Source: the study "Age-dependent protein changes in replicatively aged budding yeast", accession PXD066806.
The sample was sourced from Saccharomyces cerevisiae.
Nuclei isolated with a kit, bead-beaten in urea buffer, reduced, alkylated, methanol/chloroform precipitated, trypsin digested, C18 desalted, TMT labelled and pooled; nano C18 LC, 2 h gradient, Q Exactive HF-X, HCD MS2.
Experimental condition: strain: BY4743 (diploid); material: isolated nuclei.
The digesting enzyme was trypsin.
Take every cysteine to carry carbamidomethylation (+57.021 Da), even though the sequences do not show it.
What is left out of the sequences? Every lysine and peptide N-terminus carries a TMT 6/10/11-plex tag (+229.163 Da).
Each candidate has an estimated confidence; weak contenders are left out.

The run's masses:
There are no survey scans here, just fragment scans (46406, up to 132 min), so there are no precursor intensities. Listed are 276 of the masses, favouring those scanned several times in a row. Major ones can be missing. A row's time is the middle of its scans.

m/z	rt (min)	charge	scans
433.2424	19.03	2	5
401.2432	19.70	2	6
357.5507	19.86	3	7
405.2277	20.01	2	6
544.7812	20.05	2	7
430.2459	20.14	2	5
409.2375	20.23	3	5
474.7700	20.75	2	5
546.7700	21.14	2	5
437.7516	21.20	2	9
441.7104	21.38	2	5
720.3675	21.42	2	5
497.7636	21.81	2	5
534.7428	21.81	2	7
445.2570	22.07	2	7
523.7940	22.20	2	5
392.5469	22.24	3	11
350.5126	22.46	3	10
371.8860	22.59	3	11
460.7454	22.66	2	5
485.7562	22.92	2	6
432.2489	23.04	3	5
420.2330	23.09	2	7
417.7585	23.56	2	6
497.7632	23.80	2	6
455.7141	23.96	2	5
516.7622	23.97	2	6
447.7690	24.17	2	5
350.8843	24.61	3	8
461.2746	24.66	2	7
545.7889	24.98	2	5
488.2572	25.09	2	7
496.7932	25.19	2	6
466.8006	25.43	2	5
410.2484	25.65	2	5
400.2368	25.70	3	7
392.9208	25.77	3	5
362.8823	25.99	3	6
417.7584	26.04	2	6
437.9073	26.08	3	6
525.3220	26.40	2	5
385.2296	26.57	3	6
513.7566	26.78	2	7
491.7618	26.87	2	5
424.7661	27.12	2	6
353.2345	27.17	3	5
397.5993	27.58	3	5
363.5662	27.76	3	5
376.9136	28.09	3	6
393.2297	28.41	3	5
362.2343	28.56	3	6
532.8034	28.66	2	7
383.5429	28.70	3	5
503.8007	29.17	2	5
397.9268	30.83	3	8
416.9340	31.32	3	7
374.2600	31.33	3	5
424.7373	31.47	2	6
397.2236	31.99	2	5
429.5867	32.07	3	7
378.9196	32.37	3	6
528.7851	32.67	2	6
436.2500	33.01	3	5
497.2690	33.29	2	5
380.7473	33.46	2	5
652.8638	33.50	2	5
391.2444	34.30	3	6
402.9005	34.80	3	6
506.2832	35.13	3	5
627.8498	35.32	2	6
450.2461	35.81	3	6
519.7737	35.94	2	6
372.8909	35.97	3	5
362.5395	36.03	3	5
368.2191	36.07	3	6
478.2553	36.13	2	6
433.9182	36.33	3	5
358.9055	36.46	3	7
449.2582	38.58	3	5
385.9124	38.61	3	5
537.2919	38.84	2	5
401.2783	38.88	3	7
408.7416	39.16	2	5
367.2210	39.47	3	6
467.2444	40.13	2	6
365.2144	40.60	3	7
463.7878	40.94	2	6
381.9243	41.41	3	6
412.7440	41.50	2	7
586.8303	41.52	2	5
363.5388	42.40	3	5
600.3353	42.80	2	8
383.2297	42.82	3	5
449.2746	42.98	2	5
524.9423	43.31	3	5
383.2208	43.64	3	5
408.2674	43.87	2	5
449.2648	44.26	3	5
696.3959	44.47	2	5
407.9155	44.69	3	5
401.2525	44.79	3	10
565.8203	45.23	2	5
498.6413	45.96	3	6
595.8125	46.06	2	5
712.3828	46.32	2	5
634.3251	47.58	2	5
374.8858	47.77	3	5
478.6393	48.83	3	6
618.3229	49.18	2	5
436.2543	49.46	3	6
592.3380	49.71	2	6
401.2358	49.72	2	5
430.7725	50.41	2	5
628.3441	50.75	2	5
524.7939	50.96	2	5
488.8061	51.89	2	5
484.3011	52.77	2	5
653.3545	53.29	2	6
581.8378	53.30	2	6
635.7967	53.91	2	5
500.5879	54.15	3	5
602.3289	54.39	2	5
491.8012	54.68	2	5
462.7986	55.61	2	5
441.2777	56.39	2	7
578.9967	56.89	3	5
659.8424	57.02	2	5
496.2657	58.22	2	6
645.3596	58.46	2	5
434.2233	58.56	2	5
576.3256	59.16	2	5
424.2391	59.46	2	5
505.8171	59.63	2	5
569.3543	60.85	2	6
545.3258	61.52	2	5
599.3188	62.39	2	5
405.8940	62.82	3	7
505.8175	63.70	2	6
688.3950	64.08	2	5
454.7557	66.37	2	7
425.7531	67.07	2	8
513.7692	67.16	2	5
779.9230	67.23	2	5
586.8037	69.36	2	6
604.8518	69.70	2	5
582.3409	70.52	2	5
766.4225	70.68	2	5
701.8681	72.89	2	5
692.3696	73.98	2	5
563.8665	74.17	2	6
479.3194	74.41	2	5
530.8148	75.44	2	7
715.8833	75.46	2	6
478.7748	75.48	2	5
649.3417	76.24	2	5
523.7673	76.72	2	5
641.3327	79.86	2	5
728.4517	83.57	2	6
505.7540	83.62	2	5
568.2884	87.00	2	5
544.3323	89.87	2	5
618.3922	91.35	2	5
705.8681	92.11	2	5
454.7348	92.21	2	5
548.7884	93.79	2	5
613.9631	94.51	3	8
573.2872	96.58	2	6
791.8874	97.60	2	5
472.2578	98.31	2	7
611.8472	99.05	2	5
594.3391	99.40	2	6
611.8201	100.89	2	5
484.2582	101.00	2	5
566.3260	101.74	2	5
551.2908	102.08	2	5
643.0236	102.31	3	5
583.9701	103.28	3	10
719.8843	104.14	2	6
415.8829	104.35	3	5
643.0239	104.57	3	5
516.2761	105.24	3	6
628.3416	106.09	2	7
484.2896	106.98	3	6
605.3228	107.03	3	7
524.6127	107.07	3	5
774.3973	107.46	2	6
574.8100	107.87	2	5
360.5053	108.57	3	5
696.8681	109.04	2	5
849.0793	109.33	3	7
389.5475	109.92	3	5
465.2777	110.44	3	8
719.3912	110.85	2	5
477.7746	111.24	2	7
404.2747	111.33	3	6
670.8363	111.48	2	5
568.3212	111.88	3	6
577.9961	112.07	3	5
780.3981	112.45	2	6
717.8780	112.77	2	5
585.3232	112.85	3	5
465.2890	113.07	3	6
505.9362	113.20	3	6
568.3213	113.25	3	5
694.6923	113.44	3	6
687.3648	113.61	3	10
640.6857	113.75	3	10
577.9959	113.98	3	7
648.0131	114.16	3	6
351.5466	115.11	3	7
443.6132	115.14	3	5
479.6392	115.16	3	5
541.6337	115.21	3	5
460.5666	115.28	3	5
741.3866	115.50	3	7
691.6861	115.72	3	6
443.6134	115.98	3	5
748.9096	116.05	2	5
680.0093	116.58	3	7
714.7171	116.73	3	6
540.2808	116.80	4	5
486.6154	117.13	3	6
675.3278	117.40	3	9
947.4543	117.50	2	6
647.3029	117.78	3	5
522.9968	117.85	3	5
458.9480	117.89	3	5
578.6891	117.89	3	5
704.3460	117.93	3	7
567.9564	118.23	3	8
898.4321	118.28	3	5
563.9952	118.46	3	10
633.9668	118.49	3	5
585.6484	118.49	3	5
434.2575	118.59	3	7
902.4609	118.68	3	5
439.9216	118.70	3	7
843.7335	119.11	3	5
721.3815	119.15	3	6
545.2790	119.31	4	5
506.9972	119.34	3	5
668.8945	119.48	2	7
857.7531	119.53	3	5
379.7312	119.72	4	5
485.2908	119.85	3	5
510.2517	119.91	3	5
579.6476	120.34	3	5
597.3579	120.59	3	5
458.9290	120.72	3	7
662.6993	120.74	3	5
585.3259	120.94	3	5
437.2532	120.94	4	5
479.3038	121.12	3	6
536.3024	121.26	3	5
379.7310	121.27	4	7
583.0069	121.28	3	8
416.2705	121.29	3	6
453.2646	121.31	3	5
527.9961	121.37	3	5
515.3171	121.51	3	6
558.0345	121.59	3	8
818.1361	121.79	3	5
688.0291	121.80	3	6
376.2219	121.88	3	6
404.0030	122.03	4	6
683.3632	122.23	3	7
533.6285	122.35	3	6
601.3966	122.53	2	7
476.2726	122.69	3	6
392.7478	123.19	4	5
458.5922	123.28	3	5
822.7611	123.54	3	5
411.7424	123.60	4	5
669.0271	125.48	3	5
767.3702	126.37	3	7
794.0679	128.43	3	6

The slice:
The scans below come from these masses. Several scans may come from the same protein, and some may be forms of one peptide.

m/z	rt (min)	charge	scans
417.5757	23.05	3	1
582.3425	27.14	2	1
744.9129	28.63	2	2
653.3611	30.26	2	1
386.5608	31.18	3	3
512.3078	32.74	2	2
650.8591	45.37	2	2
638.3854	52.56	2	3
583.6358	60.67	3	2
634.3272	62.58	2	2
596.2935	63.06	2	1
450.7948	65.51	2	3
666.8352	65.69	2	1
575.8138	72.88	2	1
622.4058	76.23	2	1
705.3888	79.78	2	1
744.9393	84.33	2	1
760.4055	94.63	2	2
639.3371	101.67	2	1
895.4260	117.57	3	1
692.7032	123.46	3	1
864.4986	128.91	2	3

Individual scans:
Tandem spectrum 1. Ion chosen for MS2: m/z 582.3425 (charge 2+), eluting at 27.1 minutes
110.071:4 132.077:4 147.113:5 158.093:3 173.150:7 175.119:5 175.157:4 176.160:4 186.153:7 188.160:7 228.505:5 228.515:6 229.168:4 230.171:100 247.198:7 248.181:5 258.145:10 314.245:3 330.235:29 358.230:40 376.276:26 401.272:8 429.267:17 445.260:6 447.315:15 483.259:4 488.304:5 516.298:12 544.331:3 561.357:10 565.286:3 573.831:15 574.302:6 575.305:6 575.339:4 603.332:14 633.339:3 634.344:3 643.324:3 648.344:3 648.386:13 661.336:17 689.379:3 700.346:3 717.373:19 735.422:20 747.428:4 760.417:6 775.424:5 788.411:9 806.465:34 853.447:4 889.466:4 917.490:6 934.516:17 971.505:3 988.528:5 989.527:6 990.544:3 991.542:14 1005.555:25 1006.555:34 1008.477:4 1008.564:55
Marked peaks: 230.171 -> tag ion, 358.230 -> b1, 806.465 -> y6, 330.235 -> a1, 376.276 -> y1, 735.422 -> y5, 717.373 -> b5, 429.267 -> b2, 447.315 -> y2, 573.831 -> precursor-NH3²⁺, 603.332 -> b4, 648.386 -> y4, 516.298 -> b3, 561.357 -> y3, 788.411 -> b6, 401.272 -> a2, 760.417 -> a6, 488.304 -> a3, 575.339 -> a4, 544.331 -> y3-NH3, 700.346 -> b5-NH3, 689.379 -> a5
Candidates:
#1 QASSNAK (99%)
Source protein: SRP-independent targeting protein 2 (ENV10, Q99382)

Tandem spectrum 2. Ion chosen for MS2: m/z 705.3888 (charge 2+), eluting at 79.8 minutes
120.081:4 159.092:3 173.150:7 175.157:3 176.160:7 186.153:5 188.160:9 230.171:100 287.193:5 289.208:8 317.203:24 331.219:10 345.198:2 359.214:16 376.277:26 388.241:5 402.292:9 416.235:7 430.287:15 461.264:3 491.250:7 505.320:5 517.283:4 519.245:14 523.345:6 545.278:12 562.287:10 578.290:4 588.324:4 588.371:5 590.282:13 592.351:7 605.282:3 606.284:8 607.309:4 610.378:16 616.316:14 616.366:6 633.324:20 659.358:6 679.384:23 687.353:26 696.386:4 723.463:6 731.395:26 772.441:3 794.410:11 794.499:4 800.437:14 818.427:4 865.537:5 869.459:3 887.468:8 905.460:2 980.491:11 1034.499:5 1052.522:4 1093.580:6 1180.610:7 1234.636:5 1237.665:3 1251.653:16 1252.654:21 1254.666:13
Marked peaks: 230.171 -> tag ion, 376.277 -> y1, 731.395 -> b4, 317.203 -> b1, 679.384 -> y4, 430.287 -> b2, 980.491 -> y6, 794.410 -> y5, 402.292 -> a2, 289.208 -> a1, 592.351 -> y3, 1093.580 -> y7, 616.366 -> b3, 588.371 -> a3, 505.320 -> y2, 1034.499 -> b7, 818.427 -> b5, 696.386 -> precursor-H2O²⁺, 159.092 -> W immonium, 905.460 -> b6
Candidates:
#1 SLWDSSEK (99%)
Source protein: Succinate dehydrogenase [ubiquinone] cytochrome b small subunit, mitochondrial (SDH4, P37298)

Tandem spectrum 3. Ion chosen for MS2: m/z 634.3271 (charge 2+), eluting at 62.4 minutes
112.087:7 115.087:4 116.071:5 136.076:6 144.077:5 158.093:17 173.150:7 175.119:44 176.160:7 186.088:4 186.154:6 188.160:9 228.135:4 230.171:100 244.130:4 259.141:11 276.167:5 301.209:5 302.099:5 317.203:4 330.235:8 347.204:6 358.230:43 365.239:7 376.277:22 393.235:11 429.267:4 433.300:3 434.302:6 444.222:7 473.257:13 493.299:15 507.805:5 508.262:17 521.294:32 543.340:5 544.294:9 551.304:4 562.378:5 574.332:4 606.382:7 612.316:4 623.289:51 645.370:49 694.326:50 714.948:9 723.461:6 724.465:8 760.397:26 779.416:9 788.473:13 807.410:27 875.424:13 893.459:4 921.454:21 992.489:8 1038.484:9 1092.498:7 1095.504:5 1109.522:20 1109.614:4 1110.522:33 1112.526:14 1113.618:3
Marked peaks: 230.171 -> tag ion, 623.289 -> b3, 694.326 -> b4, 645.370 -> y6, 175.119 -> y1, 807.410 -> b5, 760.397 -> y7, 921.454 -> b6, 158.093 -> y1-NH3, 508.262 -> b2, 875.424 -> y8, 259.141 -> y2-NH3, 393.235 -> b1, 779.416 -> a5, 992.489 -> b7, 444.222 -> y4-NH3, 112.087 -> R-NH3 immonium, 365.239 -> a1, 136.076 -> Y immonium, 347.204 -> y3, 302.099 -> internal DDA, 276.167 -> y2, 893.459 -> a6, 186.088 -> internal NA, 228.135 -> internal LN, 574.332 -> y5
Candidates:
#1 YDDALNATR (99%)
Source protein: Heat shock protein 60, mitochondrial (HSP60, P19882)

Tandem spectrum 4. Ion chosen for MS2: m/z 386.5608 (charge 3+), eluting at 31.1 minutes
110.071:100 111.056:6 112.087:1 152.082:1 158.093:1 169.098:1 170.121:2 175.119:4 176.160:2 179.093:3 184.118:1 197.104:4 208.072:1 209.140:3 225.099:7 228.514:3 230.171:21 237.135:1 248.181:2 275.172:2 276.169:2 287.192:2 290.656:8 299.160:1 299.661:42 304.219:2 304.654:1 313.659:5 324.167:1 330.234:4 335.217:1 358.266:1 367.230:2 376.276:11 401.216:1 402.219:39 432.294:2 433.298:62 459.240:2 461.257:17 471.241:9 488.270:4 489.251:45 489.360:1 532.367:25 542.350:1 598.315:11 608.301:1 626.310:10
Marked peaks: 110.071 -> H immonium, 433.298 -> y2, 489.251 -> b3, 402.219 -> b2, 532.367 -> y3, 230.171 -> tag ion, 461.257 -> a3, 376.276 -> y1, 598.315 -> a4, 626.310 -> b4, 471.241 -> b3-H2O, 225.099 -> internal SH, 313.659 -> b4²⁺, 197.104 -> internal SH-CO, 209.140 -> internal HV-CO, 287.192 -> b1, 358.266 -> y1-H2O, 304.654 -> b4-H2O²⁺, 237.135 -> internal HV, 335.217 -> y4²⁺, 608.301 -> b4-H2O, 324.167 -> internal SHV
Candidates:
#1 GDSHVGK (99%)
Source protein: Heat shock protein 60, mitochondrial (HSP60, P19882)

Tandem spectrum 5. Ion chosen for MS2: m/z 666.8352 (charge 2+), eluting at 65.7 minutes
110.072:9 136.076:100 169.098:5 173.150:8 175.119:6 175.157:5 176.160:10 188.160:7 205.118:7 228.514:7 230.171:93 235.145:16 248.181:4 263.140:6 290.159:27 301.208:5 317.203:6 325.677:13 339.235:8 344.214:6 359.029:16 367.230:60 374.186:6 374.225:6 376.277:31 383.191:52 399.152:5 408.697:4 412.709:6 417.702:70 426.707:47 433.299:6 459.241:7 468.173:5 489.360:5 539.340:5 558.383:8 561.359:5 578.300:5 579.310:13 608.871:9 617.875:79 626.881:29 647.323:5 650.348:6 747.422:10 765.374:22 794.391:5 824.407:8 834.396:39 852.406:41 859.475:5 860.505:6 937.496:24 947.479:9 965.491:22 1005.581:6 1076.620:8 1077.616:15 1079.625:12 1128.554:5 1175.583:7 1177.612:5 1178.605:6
Marked peaks: 136.076 -> Y immonium, 230.171 -> tag ion, 417.702 -> b6-H2O²⁺, 367.230 -> b1, 383.191 -> b5²⁺, 426.707 -> b6²⁺, 852.406 -> b6, 834.396 -> b6-H2O, 937.496 -> a7, 765.374 -> b5, 965.491 -> b7, 235.145 -> internal YV-CO, 579.310 -> b3, 110.072 -> H immonium, 947.479 -> b7-H2O, 339.235 -> a1, 824.407 -> a6, 205.118 -> y2, 650.348 -> b4, 374.186 -> b5-H2O²⁺, 263.140 -> internal YV, 1128.554 -> b8, 399.152 -> internal PDAD
Candidates:
#1 HPDADSLYVS (99%)
Source protein: tRNA-aminoacylation cofactor ARC1 (ARC1, P46672)

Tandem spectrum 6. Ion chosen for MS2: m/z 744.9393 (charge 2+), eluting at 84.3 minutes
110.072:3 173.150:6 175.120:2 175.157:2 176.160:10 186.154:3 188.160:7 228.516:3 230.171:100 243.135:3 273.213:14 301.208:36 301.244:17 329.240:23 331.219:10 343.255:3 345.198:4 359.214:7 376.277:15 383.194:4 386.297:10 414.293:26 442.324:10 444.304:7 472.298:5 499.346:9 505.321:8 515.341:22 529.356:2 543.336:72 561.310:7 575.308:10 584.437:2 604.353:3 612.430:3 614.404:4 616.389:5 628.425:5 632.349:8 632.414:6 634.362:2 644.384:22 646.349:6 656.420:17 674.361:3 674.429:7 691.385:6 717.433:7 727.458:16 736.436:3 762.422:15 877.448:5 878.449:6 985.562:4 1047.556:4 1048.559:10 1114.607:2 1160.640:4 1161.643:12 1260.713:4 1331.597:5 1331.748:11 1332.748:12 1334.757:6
Marked peaks: 230.171 -> tag ion, 329.240 -> b1, 301.244 -> a1, 727.458 -> b5, 762.422 -> y5, 376.277 -> y1, 442.324 -> b2, 499.346 -> b3, 505.321 -> y2, 691.385 -> y4, 877.448 -> y6, 1047.556 -> y8, 1160.640 -> y9, 612.430 -> b4, 674.361 -> y4-NH3, 584.437 -> a4, 634.362 -> y3
Candidates:
#1 VLGIDAGEEK (99%)
Source protein: Alcohol dehydrogenase 3, mitochondrial (ADH3, P07246)

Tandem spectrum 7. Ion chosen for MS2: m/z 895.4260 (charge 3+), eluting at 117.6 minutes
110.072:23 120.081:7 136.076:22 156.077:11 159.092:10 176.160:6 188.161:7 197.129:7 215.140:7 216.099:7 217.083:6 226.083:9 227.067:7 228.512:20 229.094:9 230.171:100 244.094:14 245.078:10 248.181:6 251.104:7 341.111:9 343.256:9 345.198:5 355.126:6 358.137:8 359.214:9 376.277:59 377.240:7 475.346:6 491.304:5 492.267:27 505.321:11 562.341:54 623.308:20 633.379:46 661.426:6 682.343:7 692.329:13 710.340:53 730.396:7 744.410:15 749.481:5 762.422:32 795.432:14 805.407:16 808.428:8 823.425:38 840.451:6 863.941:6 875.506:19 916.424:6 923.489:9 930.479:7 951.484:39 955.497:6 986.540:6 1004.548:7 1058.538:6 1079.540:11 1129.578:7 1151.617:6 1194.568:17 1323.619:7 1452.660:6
Marked peaks: 230.171 -> tag ion, 376.277 -> y1, 562.341 -> y3, 710.340 -> b4, 633.379 -> y4, 951.484 -> b6, 823.425 -> b5, 762.422 -> y5, 492.267 -> b2, 623.308 -> b3, 875.506 -> y6, 1194.568 -> b8, 805.407 -> b5-H2O, 744.410 -> y5-H2O, 244.094 -> internal QD, 795.432 -> a5, 692.329 -> b4-H2O, 505.321 -> y2, 1079.540 -> b7, 245.078 -> internal DE, 923.489 -> a6, 229.094 -> internal NN, 358.137 -> internal ENN, 1004.548 -> y7, 682.343 -> a4, 227.067 -> internal DE-H2O, 377.240 -> b1, 216.099 -> internal QD-CO, 1323.619 -> b9, 120.081 -> F immonium, 1452.660 -> b10, 217.083 -> internal DE-CO, 986.540 -> y7-H2O
Candidates:
#1 FDMSLQQDEENNELEAGEK (99%)
Source protein: Protein RER1 (RER1, P25560)

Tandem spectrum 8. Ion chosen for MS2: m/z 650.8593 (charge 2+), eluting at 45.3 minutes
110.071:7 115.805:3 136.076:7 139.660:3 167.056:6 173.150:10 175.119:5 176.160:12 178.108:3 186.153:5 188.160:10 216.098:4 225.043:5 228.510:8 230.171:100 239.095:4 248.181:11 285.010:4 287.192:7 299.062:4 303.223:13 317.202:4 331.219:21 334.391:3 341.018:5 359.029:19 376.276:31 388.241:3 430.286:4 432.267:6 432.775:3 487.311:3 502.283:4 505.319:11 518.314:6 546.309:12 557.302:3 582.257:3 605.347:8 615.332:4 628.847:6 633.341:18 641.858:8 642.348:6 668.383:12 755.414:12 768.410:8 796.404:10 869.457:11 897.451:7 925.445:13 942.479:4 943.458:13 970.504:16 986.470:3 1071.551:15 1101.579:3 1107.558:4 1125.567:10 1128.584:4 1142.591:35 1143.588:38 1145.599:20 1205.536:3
Marked peaks: 230.171 -> tag ion, 376.276 -> y1, 331.219 -> b1, 633.341 -> b4, 970.504 -> y6, 925.445 -> b6, 303.223 -> a1, 755.414 -> y4, 546.309 -> b3, 668.383 -> y3, 505.319 -> y2, 869.457 -> y5, 796.404 -> b5, 768.410 -> a5, 605.347 -> a4, 641.858 -> precursor-H2O²⁺, 136.076 -> Y immonium, 897.451 -> a6, 432.267 -> b2, 518.314 -> a3, 642.348 -> precursor-NH3²⁺, 615.332 -> b4-H2O, 487.311 -> y2-H2O
Candidates:
#1 TTNSYEK (99%)
Source protein: Heat shock protein 60, mitochondrial (HSP60, P19882)

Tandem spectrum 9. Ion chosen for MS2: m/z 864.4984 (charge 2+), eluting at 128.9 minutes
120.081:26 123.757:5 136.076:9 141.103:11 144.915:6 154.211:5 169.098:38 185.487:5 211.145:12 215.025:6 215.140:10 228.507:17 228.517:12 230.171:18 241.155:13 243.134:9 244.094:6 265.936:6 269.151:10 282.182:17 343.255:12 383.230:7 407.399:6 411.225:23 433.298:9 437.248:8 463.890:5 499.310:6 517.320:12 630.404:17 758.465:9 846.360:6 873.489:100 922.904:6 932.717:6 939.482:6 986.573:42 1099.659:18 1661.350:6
Marked peaks: 873.489 -> b6, 986.573 -> b7, 411.225 -> internal PALE, 1099.659 -> b8, 230.171 -> tag ion, 630.404 -> b4, 282.182 -> internal LPA, 517.320 -> b3, 343.255 -> b1, 758.465 -> b5, 499.310 -> b3-H2O
Candidates:
#1 ISSIQDILPALEIS (99%)
Source protein: Heat shock protein 60, mitochondrial (HSP60, P19882)

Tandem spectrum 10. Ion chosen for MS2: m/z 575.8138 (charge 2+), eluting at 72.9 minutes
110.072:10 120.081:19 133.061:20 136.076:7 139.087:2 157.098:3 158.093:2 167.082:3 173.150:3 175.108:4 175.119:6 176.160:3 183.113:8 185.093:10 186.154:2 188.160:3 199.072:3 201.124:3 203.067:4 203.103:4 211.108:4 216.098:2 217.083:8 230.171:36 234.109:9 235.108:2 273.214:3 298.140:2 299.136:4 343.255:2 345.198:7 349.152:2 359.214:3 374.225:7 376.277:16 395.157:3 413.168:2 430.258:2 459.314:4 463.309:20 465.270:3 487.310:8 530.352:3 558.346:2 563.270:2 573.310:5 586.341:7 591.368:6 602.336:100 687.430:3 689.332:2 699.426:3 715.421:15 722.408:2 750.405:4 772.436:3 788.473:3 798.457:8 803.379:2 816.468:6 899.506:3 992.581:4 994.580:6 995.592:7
Marked peaks: 602.336 -> b4, 230.171 -> tag ion, 133.061 -> y1, 715.421 -> b5, 185.093 -> internal TT-H2O, 234.109 -> y2, 487.310 -> b3, 183.113 -> internal SI-H2O, 798.457 -> b6-H2O, 217.083 -> y2-NH3, 374.225 -> b2, 816.468 -> b6, 203.103 -> internal TT, 459.314 -> a3, 175.108 -> internal TT-CO, 687.430 -> a5, 899.506 -> b7-H2O, 788.473 -> a6, 201.124 -> internal SI, 216.098 -> y2-H2O
Candidates:
#1 GSIDITTTN (99%)
Source protein: Heat shock protein 60, mitochondrial (HSP60, P19882)

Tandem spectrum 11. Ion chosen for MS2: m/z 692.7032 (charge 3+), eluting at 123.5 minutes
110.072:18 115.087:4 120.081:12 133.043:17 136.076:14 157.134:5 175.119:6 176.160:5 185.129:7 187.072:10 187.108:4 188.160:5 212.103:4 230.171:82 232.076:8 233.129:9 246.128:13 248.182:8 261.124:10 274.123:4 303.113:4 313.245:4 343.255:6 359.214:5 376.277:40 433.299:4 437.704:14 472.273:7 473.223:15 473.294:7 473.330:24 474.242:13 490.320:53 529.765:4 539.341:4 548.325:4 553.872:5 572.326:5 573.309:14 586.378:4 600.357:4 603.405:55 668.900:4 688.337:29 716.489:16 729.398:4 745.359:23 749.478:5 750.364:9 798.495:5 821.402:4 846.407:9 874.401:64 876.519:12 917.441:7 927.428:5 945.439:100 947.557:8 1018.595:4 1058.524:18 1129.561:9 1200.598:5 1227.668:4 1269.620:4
Marked peaks: 945.439 -> b7, 230.171 -> tag ion, 874.401 -> b6, 603.405 -> y3, 490.320 -> y2, 376.277 -> y1, 688.337 -> b4, 745.359 -> b5, 1058.524 -> b8, 133.043 -> C(cam) immonium, 716.489 -> y4, 573.309 -> b3, 246.128 -> internal CI-CO, 474.242 -> b2, 876.519 -> y5, 187.072 -> internal GE, 846.407 -> a6, 1129.561 -> b9, 947.557 -> y6, 232.076 -> internal AC, 185.129 -> internal AL, 473.294 -> y2-NH3, 917.441 -> a7, 157.134 -> internal AL-CO, 1200.598 -> b10, 359.214 -> b1, 927.428 -> b7-H2O, 303.113 -> internal AAC, 1018.595 -> y7, 274.123 -> internal CI, 586.378 -> y3-NH3
Candidates:
#1 EDVDGEALAACILNK (99%)
Source protein: Heat shock protein 60, mitochondrial (HSP60, P19882)

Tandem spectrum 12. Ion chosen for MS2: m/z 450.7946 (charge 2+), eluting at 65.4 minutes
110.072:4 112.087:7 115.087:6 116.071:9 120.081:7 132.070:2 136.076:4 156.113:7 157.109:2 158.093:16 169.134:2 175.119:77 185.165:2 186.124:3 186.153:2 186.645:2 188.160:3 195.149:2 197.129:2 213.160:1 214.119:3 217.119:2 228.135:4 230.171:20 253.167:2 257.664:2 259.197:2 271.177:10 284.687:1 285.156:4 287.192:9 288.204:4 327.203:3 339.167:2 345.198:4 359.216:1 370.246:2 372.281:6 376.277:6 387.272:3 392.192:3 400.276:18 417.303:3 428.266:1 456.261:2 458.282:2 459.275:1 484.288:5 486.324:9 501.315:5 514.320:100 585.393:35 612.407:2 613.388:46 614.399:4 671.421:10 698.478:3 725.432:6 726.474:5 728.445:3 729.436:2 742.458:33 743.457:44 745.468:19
Marked peaks: 514.320 -> b4, 175.119 -> y1, 613.388 -> b5, 585.393 -> a5, 230.171 -> tag ion, 158.093 -> y1-NH3, 271.177 -> y2-NH3, 486.324 -> a4, 287.192 -> b1, 112.087 -> R-NH3 immonium, 726.474 -> b6, 228.135 -> internal GVA, 288.204 -> y2, 614.399 -> y6, 387.272 -> y3, 327.203 -> internal GVAV, 698.478 -> a6, 157.109 -> y1-H2O, 185.165 -> internal VI-CO, 259.197 -> a1, 370.246 -> y3-NH3, 213.160 -> internal VI
Candidates:
#1 GGVAVIR (75%)
Source protein: Heat shock protein 60, mitochondrial (HSP60, P19882), if the peptide is right

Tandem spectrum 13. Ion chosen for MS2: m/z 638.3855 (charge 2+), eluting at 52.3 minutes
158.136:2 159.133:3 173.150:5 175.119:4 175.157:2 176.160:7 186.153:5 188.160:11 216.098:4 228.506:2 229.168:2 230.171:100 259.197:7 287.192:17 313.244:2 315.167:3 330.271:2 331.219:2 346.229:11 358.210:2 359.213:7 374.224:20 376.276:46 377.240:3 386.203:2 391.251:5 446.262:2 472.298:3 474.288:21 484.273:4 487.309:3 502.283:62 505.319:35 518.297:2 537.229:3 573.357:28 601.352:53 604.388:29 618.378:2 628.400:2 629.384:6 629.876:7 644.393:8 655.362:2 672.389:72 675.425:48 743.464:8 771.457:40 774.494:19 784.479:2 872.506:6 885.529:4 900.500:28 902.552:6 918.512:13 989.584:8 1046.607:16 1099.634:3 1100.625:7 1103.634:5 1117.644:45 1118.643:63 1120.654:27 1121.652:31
Marked peaks: 230.171 -> tag ion, 672.389 -> b5, 502.283 -> b3, 601.352 -> b4, 675.425 -> y4, 376.276 -> y1, 771.457 -> b6, 505.319 -> y2, 604.388 -> y3, 573.357 -> a4, 900.500 -> b7, 474.288 -> a3, 374.224 -> b2, 774.494 -> y5, 287.192 -> b1, 346.229 -> a2, 644.393 -> a5, 989.584 -> y7, 743.464 -> a6, 259.197 -> a1, 629.876 -> precursor-NH3²⁺, 902.552 -> y6, 872.506 -> a7, 629.384 -> precursor-H2O²⁺, 885.529 -> y6-NH3, 216.098 -> internal SQ, 484.273 -> b3-H2O, 487.309 -> y2-H2O, 315.167 -> internal SQV, 386.203 -> internal SQVA, 655.362 -> b5-NH3
Candidates:
#1 GSQVAVEK (99%)
Source protein: Heat shock protein 60, mitochondrial (HSP60, P19882)

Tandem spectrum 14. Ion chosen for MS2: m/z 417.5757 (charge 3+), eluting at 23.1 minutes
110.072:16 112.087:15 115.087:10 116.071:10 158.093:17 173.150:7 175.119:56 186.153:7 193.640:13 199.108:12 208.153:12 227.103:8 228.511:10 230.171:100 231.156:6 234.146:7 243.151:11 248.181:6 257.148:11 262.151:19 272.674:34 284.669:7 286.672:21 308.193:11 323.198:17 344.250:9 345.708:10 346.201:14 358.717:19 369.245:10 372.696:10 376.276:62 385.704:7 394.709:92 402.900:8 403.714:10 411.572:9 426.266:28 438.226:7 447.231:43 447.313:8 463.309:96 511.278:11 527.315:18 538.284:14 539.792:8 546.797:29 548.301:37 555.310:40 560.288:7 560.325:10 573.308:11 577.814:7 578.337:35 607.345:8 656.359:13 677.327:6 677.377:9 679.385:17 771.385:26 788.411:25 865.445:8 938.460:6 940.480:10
Marked peaks: 230.171 -> tag ion, 463.309 -> y2, 394.709 -> b5²⁺, 376.276 -> y1, 555.310 -> b3-NH3, 578.337 -> y3, 426.266 -> b2-NH3, 771.385 -> b5-NH3, 788.411 -> b5, 286.672 -> b3²⁺, 679.385 -> y4, 112.087 -> R-NH3 immonium, 193.640 -> b1²⁺, 656.359 -> b4-NH3, 560.325 -> y3-H2O, 411.572 -> precursor-H2O³⁺, 865.445 -> y6, 438.226 -> b6²⁺, 385.704 -> b5-H2O²⁺
Candidates:
#1 RGETDSK (99%)
Source protein: SRP-independent targeting protein 2 (ENV10, Q99382)

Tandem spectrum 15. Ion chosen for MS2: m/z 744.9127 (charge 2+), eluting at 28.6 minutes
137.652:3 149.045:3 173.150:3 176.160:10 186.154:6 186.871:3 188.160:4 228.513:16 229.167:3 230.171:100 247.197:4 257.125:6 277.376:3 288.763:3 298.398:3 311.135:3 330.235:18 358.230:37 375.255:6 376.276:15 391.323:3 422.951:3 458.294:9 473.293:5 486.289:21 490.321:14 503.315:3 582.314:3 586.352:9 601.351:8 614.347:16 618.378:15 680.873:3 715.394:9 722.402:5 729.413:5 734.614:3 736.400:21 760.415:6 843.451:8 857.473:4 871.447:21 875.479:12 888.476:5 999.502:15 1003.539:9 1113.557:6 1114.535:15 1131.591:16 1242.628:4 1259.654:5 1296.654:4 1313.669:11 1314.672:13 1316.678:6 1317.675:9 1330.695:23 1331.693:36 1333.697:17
Marked peaks: 230.171 -> tag ion, 358.230 -> b1, 486.289 -> b2, 736.400 -> precursor-NH3²⁺, 871.447 -> b5, 330.235 -> a1, 614.347 -> b3, 1131.591 -> y7, 376.276 -> y1, 618.378 -> y3, 999.502 -> b6, 490.321 -> y2, 875.479 -> y5, 458.294 -> a2, 586.352 -> a3, 1003.539 -> y6, 601.351 -> y3-NH3, 843.451 -> a5, 1113.557 -> b7, 257.125 -> internal QQ, 729.413 -> y4-NH3, 473.293 -> y2-NH3, 857.473 -> y5-H2O
Candidates:
#1 QQQEQQNK (99%)
Source protein: tRNA-aminoacylation cofactor ARC1 (ARC1, P46672)

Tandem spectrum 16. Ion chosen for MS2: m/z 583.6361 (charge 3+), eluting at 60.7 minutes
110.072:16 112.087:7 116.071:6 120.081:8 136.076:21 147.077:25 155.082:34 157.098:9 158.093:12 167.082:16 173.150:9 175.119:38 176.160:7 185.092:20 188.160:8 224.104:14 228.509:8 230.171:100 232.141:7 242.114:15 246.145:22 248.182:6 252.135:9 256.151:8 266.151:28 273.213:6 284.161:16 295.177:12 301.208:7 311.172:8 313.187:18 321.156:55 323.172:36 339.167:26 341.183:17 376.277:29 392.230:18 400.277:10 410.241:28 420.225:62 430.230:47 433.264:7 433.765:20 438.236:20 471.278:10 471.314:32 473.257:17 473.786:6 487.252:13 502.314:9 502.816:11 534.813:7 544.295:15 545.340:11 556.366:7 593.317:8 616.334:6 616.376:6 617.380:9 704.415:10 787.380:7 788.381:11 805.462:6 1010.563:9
Marked peaks: 230.171 -> tag ion, 175.119 -> y1, 473.257 -> b2, 544.295 -> b3, 158.093 -> y1-NH3, 545.340 -> y5, 787.380 -> b6, 232.141 -> y2, 112.087 -> R-NH3 immonium, 616.376 -> y6
Candidates:
#1 NEAAGDGTTSATVLGR (85%)
Source protein: Heat shock protein 60, mitochondrial (HSP60, P19882)

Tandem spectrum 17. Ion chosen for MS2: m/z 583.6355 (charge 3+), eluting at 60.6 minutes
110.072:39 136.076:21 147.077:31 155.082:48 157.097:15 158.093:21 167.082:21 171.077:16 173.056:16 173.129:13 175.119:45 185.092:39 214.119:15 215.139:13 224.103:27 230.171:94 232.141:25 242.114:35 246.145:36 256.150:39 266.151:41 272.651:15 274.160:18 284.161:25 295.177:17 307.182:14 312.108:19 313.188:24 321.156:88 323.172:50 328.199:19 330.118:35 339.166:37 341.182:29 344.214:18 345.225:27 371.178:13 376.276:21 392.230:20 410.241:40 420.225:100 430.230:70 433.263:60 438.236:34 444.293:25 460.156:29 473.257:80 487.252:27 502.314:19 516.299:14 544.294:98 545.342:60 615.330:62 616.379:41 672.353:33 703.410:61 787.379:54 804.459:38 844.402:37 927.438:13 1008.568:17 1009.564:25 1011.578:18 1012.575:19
The same precursor as scan 16 and at about the same time. Shared peaks include that scan's b2, b3, b6, y1, y2, y5 and y6.
Marked peaks: 544.294 -> b3, 230.171 -> tag ion, 473.257 -> b2, 615.330 -> b4, 703.410 -> y7, 545.342 -> y5, 787.379 -> b6, 175.119 -> y1, 616.379 -> y6, 804.459 -> y8, 844.402 -> b7, 672.353 -> b5, 345.225 -> y3, 444.293 -> y4, 232.141 -> y2, 158.093 -> y1-NH3, 328.199 -> y3-NH3, 344.214 -> b1, 516.299 -> a3, 927.438 -> b8-H2O
Candidates:
#1 NEAAGDGTTSATVLGR (99%)
Source protein: Heat shock protein 60, mitochondrial (HSP60, P19882)

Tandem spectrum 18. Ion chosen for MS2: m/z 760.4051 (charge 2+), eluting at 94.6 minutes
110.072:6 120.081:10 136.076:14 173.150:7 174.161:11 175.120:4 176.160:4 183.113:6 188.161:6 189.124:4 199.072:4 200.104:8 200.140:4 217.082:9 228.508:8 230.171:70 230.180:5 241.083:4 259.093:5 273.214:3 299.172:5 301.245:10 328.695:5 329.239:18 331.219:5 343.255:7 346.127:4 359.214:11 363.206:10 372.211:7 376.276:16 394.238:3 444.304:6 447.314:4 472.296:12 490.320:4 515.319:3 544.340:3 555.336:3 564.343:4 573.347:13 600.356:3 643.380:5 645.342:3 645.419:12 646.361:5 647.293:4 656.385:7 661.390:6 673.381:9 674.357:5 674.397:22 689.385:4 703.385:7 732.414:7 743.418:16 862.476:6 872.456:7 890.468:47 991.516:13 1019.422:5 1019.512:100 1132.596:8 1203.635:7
Marked peaks: 1019.512 -> b7, 230.171 -> tag ion, 890.468 -> b6, 674.397 -> b4, 743.418 -> b5-H2O, 573.347 -> b3, 991.516 -> a7, 472.296 -> b2, 359.214 -> b1, 217.082 -> internal SE, 200.104 -> internal AQ, 1132.596 -> b8, 1203.635 -> b9, 872.456 -> b6-H2O, 656.385 -> b4-H2O, 862.476 -> a6, 444.304 -> a2, 331.219 -> a1, 299.172 -> y3-H2O, 259.093 -> internal EE, 199.072 -> internal SE-H2O, 241.083 -> internal EE-H2O, 346.127 -> internal SEE, 189.124 -> y2, 555.336 -> b3-H2O
Candidates:
#1 EITTSEEIAQVA (99%)
Source protein: Heat shock protein 60, mitochondrial (HSP60, P19882)

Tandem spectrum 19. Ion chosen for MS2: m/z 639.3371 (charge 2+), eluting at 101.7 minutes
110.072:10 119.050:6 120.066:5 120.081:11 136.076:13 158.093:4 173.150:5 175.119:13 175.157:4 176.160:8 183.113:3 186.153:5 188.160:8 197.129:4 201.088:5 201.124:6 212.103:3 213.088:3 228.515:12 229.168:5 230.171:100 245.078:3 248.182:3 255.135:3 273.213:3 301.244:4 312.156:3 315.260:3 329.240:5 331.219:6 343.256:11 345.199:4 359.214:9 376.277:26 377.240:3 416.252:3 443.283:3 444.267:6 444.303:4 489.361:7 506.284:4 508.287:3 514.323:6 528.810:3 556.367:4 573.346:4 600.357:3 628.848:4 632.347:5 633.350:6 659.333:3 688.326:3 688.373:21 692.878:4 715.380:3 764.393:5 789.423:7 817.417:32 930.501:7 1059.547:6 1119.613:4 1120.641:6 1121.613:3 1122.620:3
Marked peaks: 230.171 -> tag ion, 817.417 -> b5, 688.373 -> b4, 930.501 -> b6, 789.423 -> a5, 201.124 -> y2-H2O, 331.219 -> b1, 1059.547 -> b7, 120.066 -> y1, 444.303 -> b2, 573.346 -> b3
Candidates:
#1 TLEDELEVT (99%)
Source protein: Heat shock protein 60, mitochondrial (HSP60, P19882)

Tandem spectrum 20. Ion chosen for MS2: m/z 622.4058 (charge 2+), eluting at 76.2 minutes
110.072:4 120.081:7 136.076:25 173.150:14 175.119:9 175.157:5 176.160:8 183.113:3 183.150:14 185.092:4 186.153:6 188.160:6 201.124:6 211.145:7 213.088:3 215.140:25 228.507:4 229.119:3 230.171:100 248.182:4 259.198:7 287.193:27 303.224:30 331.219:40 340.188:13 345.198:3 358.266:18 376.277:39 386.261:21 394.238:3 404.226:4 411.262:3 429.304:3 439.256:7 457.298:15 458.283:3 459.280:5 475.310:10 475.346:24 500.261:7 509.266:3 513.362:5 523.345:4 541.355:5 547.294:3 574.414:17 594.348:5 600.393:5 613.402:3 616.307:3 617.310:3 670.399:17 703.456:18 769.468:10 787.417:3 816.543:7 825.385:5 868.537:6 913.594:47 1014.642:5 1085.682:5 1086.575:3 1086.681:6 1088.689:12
Marked peaks: 230.171 -> tag ion, 913.594 -> y6, 331.219 -> b1, 376.277 -> y1, 303.224 -> a1, 475.346 -> y2, 703.456 -> y4, 358.266 -> y1-H2O, 670.399 -> b4, 574.414 -> y3, 457.298 -> y6²⁺, 340.188 -> internal PIE, 769.468 -> b5, 439.256 -> internal PIEV, 816.543 -> y5, 868.537 -> b6, 541.355 -> b3, 513.362 -> a3, 523.345 -> b3-H2O, 613.402 -> precursor-H2O²⁺
Candidates:
#1 TPIEVVK (99%)
Source protein: Mitochondrial 2-oxodicarboxylate carrier 1 (ODC1, Q03028)

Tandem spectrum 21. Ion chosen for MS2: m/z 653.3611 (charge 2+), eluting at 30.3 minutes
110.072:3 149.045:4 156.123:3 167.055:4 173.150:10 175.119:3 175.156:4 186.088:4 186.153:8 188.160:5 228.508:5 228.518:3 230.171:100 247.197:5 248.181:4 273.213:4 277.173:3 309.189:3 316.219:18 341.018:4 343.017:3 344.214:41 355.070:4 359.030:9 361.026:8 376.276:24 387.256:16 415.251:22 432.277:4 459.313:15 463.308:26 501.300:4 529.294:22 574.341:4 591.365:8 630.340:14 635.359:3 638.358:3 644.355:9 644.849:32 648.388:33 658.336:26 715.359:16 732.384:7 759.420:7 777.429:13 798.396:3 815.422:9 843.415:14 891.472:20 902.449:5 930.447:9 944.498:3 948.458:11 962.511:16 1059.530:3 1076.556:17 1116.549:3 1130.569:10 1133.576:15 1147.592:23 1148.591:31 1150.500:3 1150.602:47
Marked peaks: 230.171 -> tag ion, 344.214 -> b1, 648.388 -> y4, 644.849 -> precursor-NH3²⁺, 658.336 -> b4, 463.308 -> y2, 376.276 -> y1, 529.294 -> b3, 415.251 -> b2, 891.472 -> y6, 316.219 -> a1, 962.511 -> y7, 715.359 -> b5, 387.256 -> a2, 630.340 -> a4, 843.415 -> b6, 777.429 -> y5, 644.355 -> precursor-H2O²⁺, 930.447 -> b7, 815.422 -> a6, 591.365 -> y3, 759.420 -> y5-H2O, 902.449 -> a7, 501.300 -> a3, 574.341 -> y3-NH3, 186.088 -> internal AN, 944.498 -> y7-H2O
Candidates:
#1 NANEGQSK (99%)
Source protein: SRP-independent targeting protein 2 (ENV10, Q99382)

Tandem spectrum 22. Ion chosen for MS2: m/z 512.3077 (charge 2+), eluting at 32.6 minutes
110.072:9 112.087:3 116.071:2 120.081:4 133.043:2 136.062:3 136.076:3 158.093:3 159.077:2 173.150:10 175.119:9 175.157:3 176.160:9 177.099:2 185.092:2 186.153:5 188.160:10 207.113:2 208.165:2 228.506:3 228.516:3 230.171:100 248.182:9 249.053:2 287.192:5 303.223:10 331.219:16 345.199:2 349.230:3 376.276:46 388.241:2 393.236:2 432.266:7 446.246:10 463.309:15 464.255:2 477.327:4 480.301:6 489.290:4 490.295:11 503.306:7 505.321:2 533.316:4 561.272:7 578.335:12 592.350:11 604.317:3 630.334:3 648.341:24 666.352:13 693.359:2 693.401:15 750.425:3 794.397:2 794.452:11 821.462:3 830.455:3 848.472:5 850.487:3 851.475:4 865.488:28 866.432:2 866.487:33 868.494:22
Marked peaks: no assignments
Candidates: unidentified

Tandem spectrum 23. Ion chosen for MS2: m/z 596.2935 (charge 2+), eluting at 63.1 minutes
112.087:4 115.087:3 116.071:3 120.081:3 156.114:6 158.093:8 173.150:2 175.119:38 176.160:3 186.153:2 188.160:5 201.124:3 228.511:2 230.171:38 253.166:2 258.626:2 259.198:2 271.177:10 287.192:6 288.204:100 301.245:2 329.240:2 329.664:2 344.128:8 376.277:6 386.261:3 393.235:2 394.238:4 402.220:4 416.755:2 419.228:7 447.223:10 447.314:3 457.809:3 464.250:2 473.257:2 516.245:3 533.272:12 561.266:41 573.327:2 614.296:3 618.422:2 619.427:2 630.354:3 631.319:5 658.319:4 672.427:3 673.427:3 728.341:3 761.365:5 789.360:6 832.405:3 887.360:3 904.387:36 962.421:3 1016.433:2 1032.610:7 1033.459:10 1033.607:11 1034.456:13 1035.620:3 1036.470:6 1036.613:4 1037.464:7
Marked peaks: 288.204 -> y2, 561.266 -> b3, 175.119 -> y1, 230.171 -> tag ion, 904.387 -> b6, 533.272 -> a3, 271.177 -> y2-NH3, 447.223 -> b2, 344.128 -> internal PMD, 158.093 -> y1-NH3, 419.228 -> a2, 287.192 -> b1, 789.360 -> b5, 761.365 -> a5, 631.319 -> y5, 658.319 -> b4, 112.087 -> R-NH3 immonium, 614.296 -> y5-NH3, 887.360 -> b6-NH3, 728.341 -> y6-NH3, 259.198 -> a1
Candidates:
#1 GCNPMDLR (99%)
Source protein: Heat shock protein 60, mitochondrial (HSP60, P19882)

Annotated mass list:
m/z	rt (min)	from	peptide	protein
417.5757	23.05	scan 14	RGETDSK	ENV10
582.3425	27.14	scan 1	QASSNAK	ENV10
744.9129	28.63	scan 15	QQQEQQNK	ARC1
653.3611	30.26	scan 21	NANEGQSK	ENV10
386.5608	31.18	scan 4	GDSHVGK	HSP60
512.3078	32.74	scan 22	unassigned	-
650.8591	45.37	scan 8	TTNSYEK	HSP60
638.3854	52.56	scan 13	GSQVAVEK	HSP60
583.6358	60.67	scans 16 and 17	NEAAGDGTTSATVLGR	HSP60
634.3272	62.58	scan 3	YDDALNATR	HSP60
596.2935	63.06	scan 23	GCNPMDLR	HSP60
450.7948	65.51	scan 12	GGVAVIR (uncertain)	HSP60, if the peptide is right
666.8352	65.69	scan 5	HPDADSLYVS	ARC1
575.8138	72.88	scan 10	GSIDITTTN	HSP60
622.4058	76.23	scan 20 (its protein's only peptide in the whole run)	TPIEVVK	ODC1 (rests on one peptide)
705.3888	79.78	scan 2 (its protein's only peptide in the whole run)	SLWDSSEK	SDH4 (rests on one peptide)
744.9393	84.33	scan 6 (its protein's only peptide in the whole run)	VLGIDAGEEK	ADH3 (rests on one peptide)
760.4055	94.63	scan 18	EITTSEEIAQVA	HSP60
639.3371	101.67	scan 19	TLEDELEVT	HSP60
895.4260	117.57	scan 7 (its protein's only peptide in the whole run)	FDMSLQQDEENNELEAGEK	RER1 (rests on one peptide)
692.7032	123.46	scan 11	EDVDGEALAACILNK	HSP60
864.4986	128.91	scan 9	ISSIQDILPALEIS	HSP60

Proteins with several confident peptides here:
- Scans 1, 14 and 21: 3 peptides of SRP-independent targeting protein 2 (ENV10, Q99382). These scans cover residues 9-15, 152-159 and 169-175 of its 181 residues.
- Scans 3, 4, 8, 9, 10, 11, 13, 16, 17, 18, 19 and 23: 11 peptides of Heat shock protein 60, mitochondrial (HSP60, P19882). These scans cover residues 103-118, 131-138, 140-147, 158-169, 175-181, 203-211, 248-261, 273-287, 372-384 and 418-426 of its 572 residues. Scan 12 may belong here too.
- Scans 5 and 15: 2 peptides of tRNA-aminoacylation cofactor ARC1 (ARC1, P46672). These scans cover residues 192-199 and 222-231 of its 376 residues.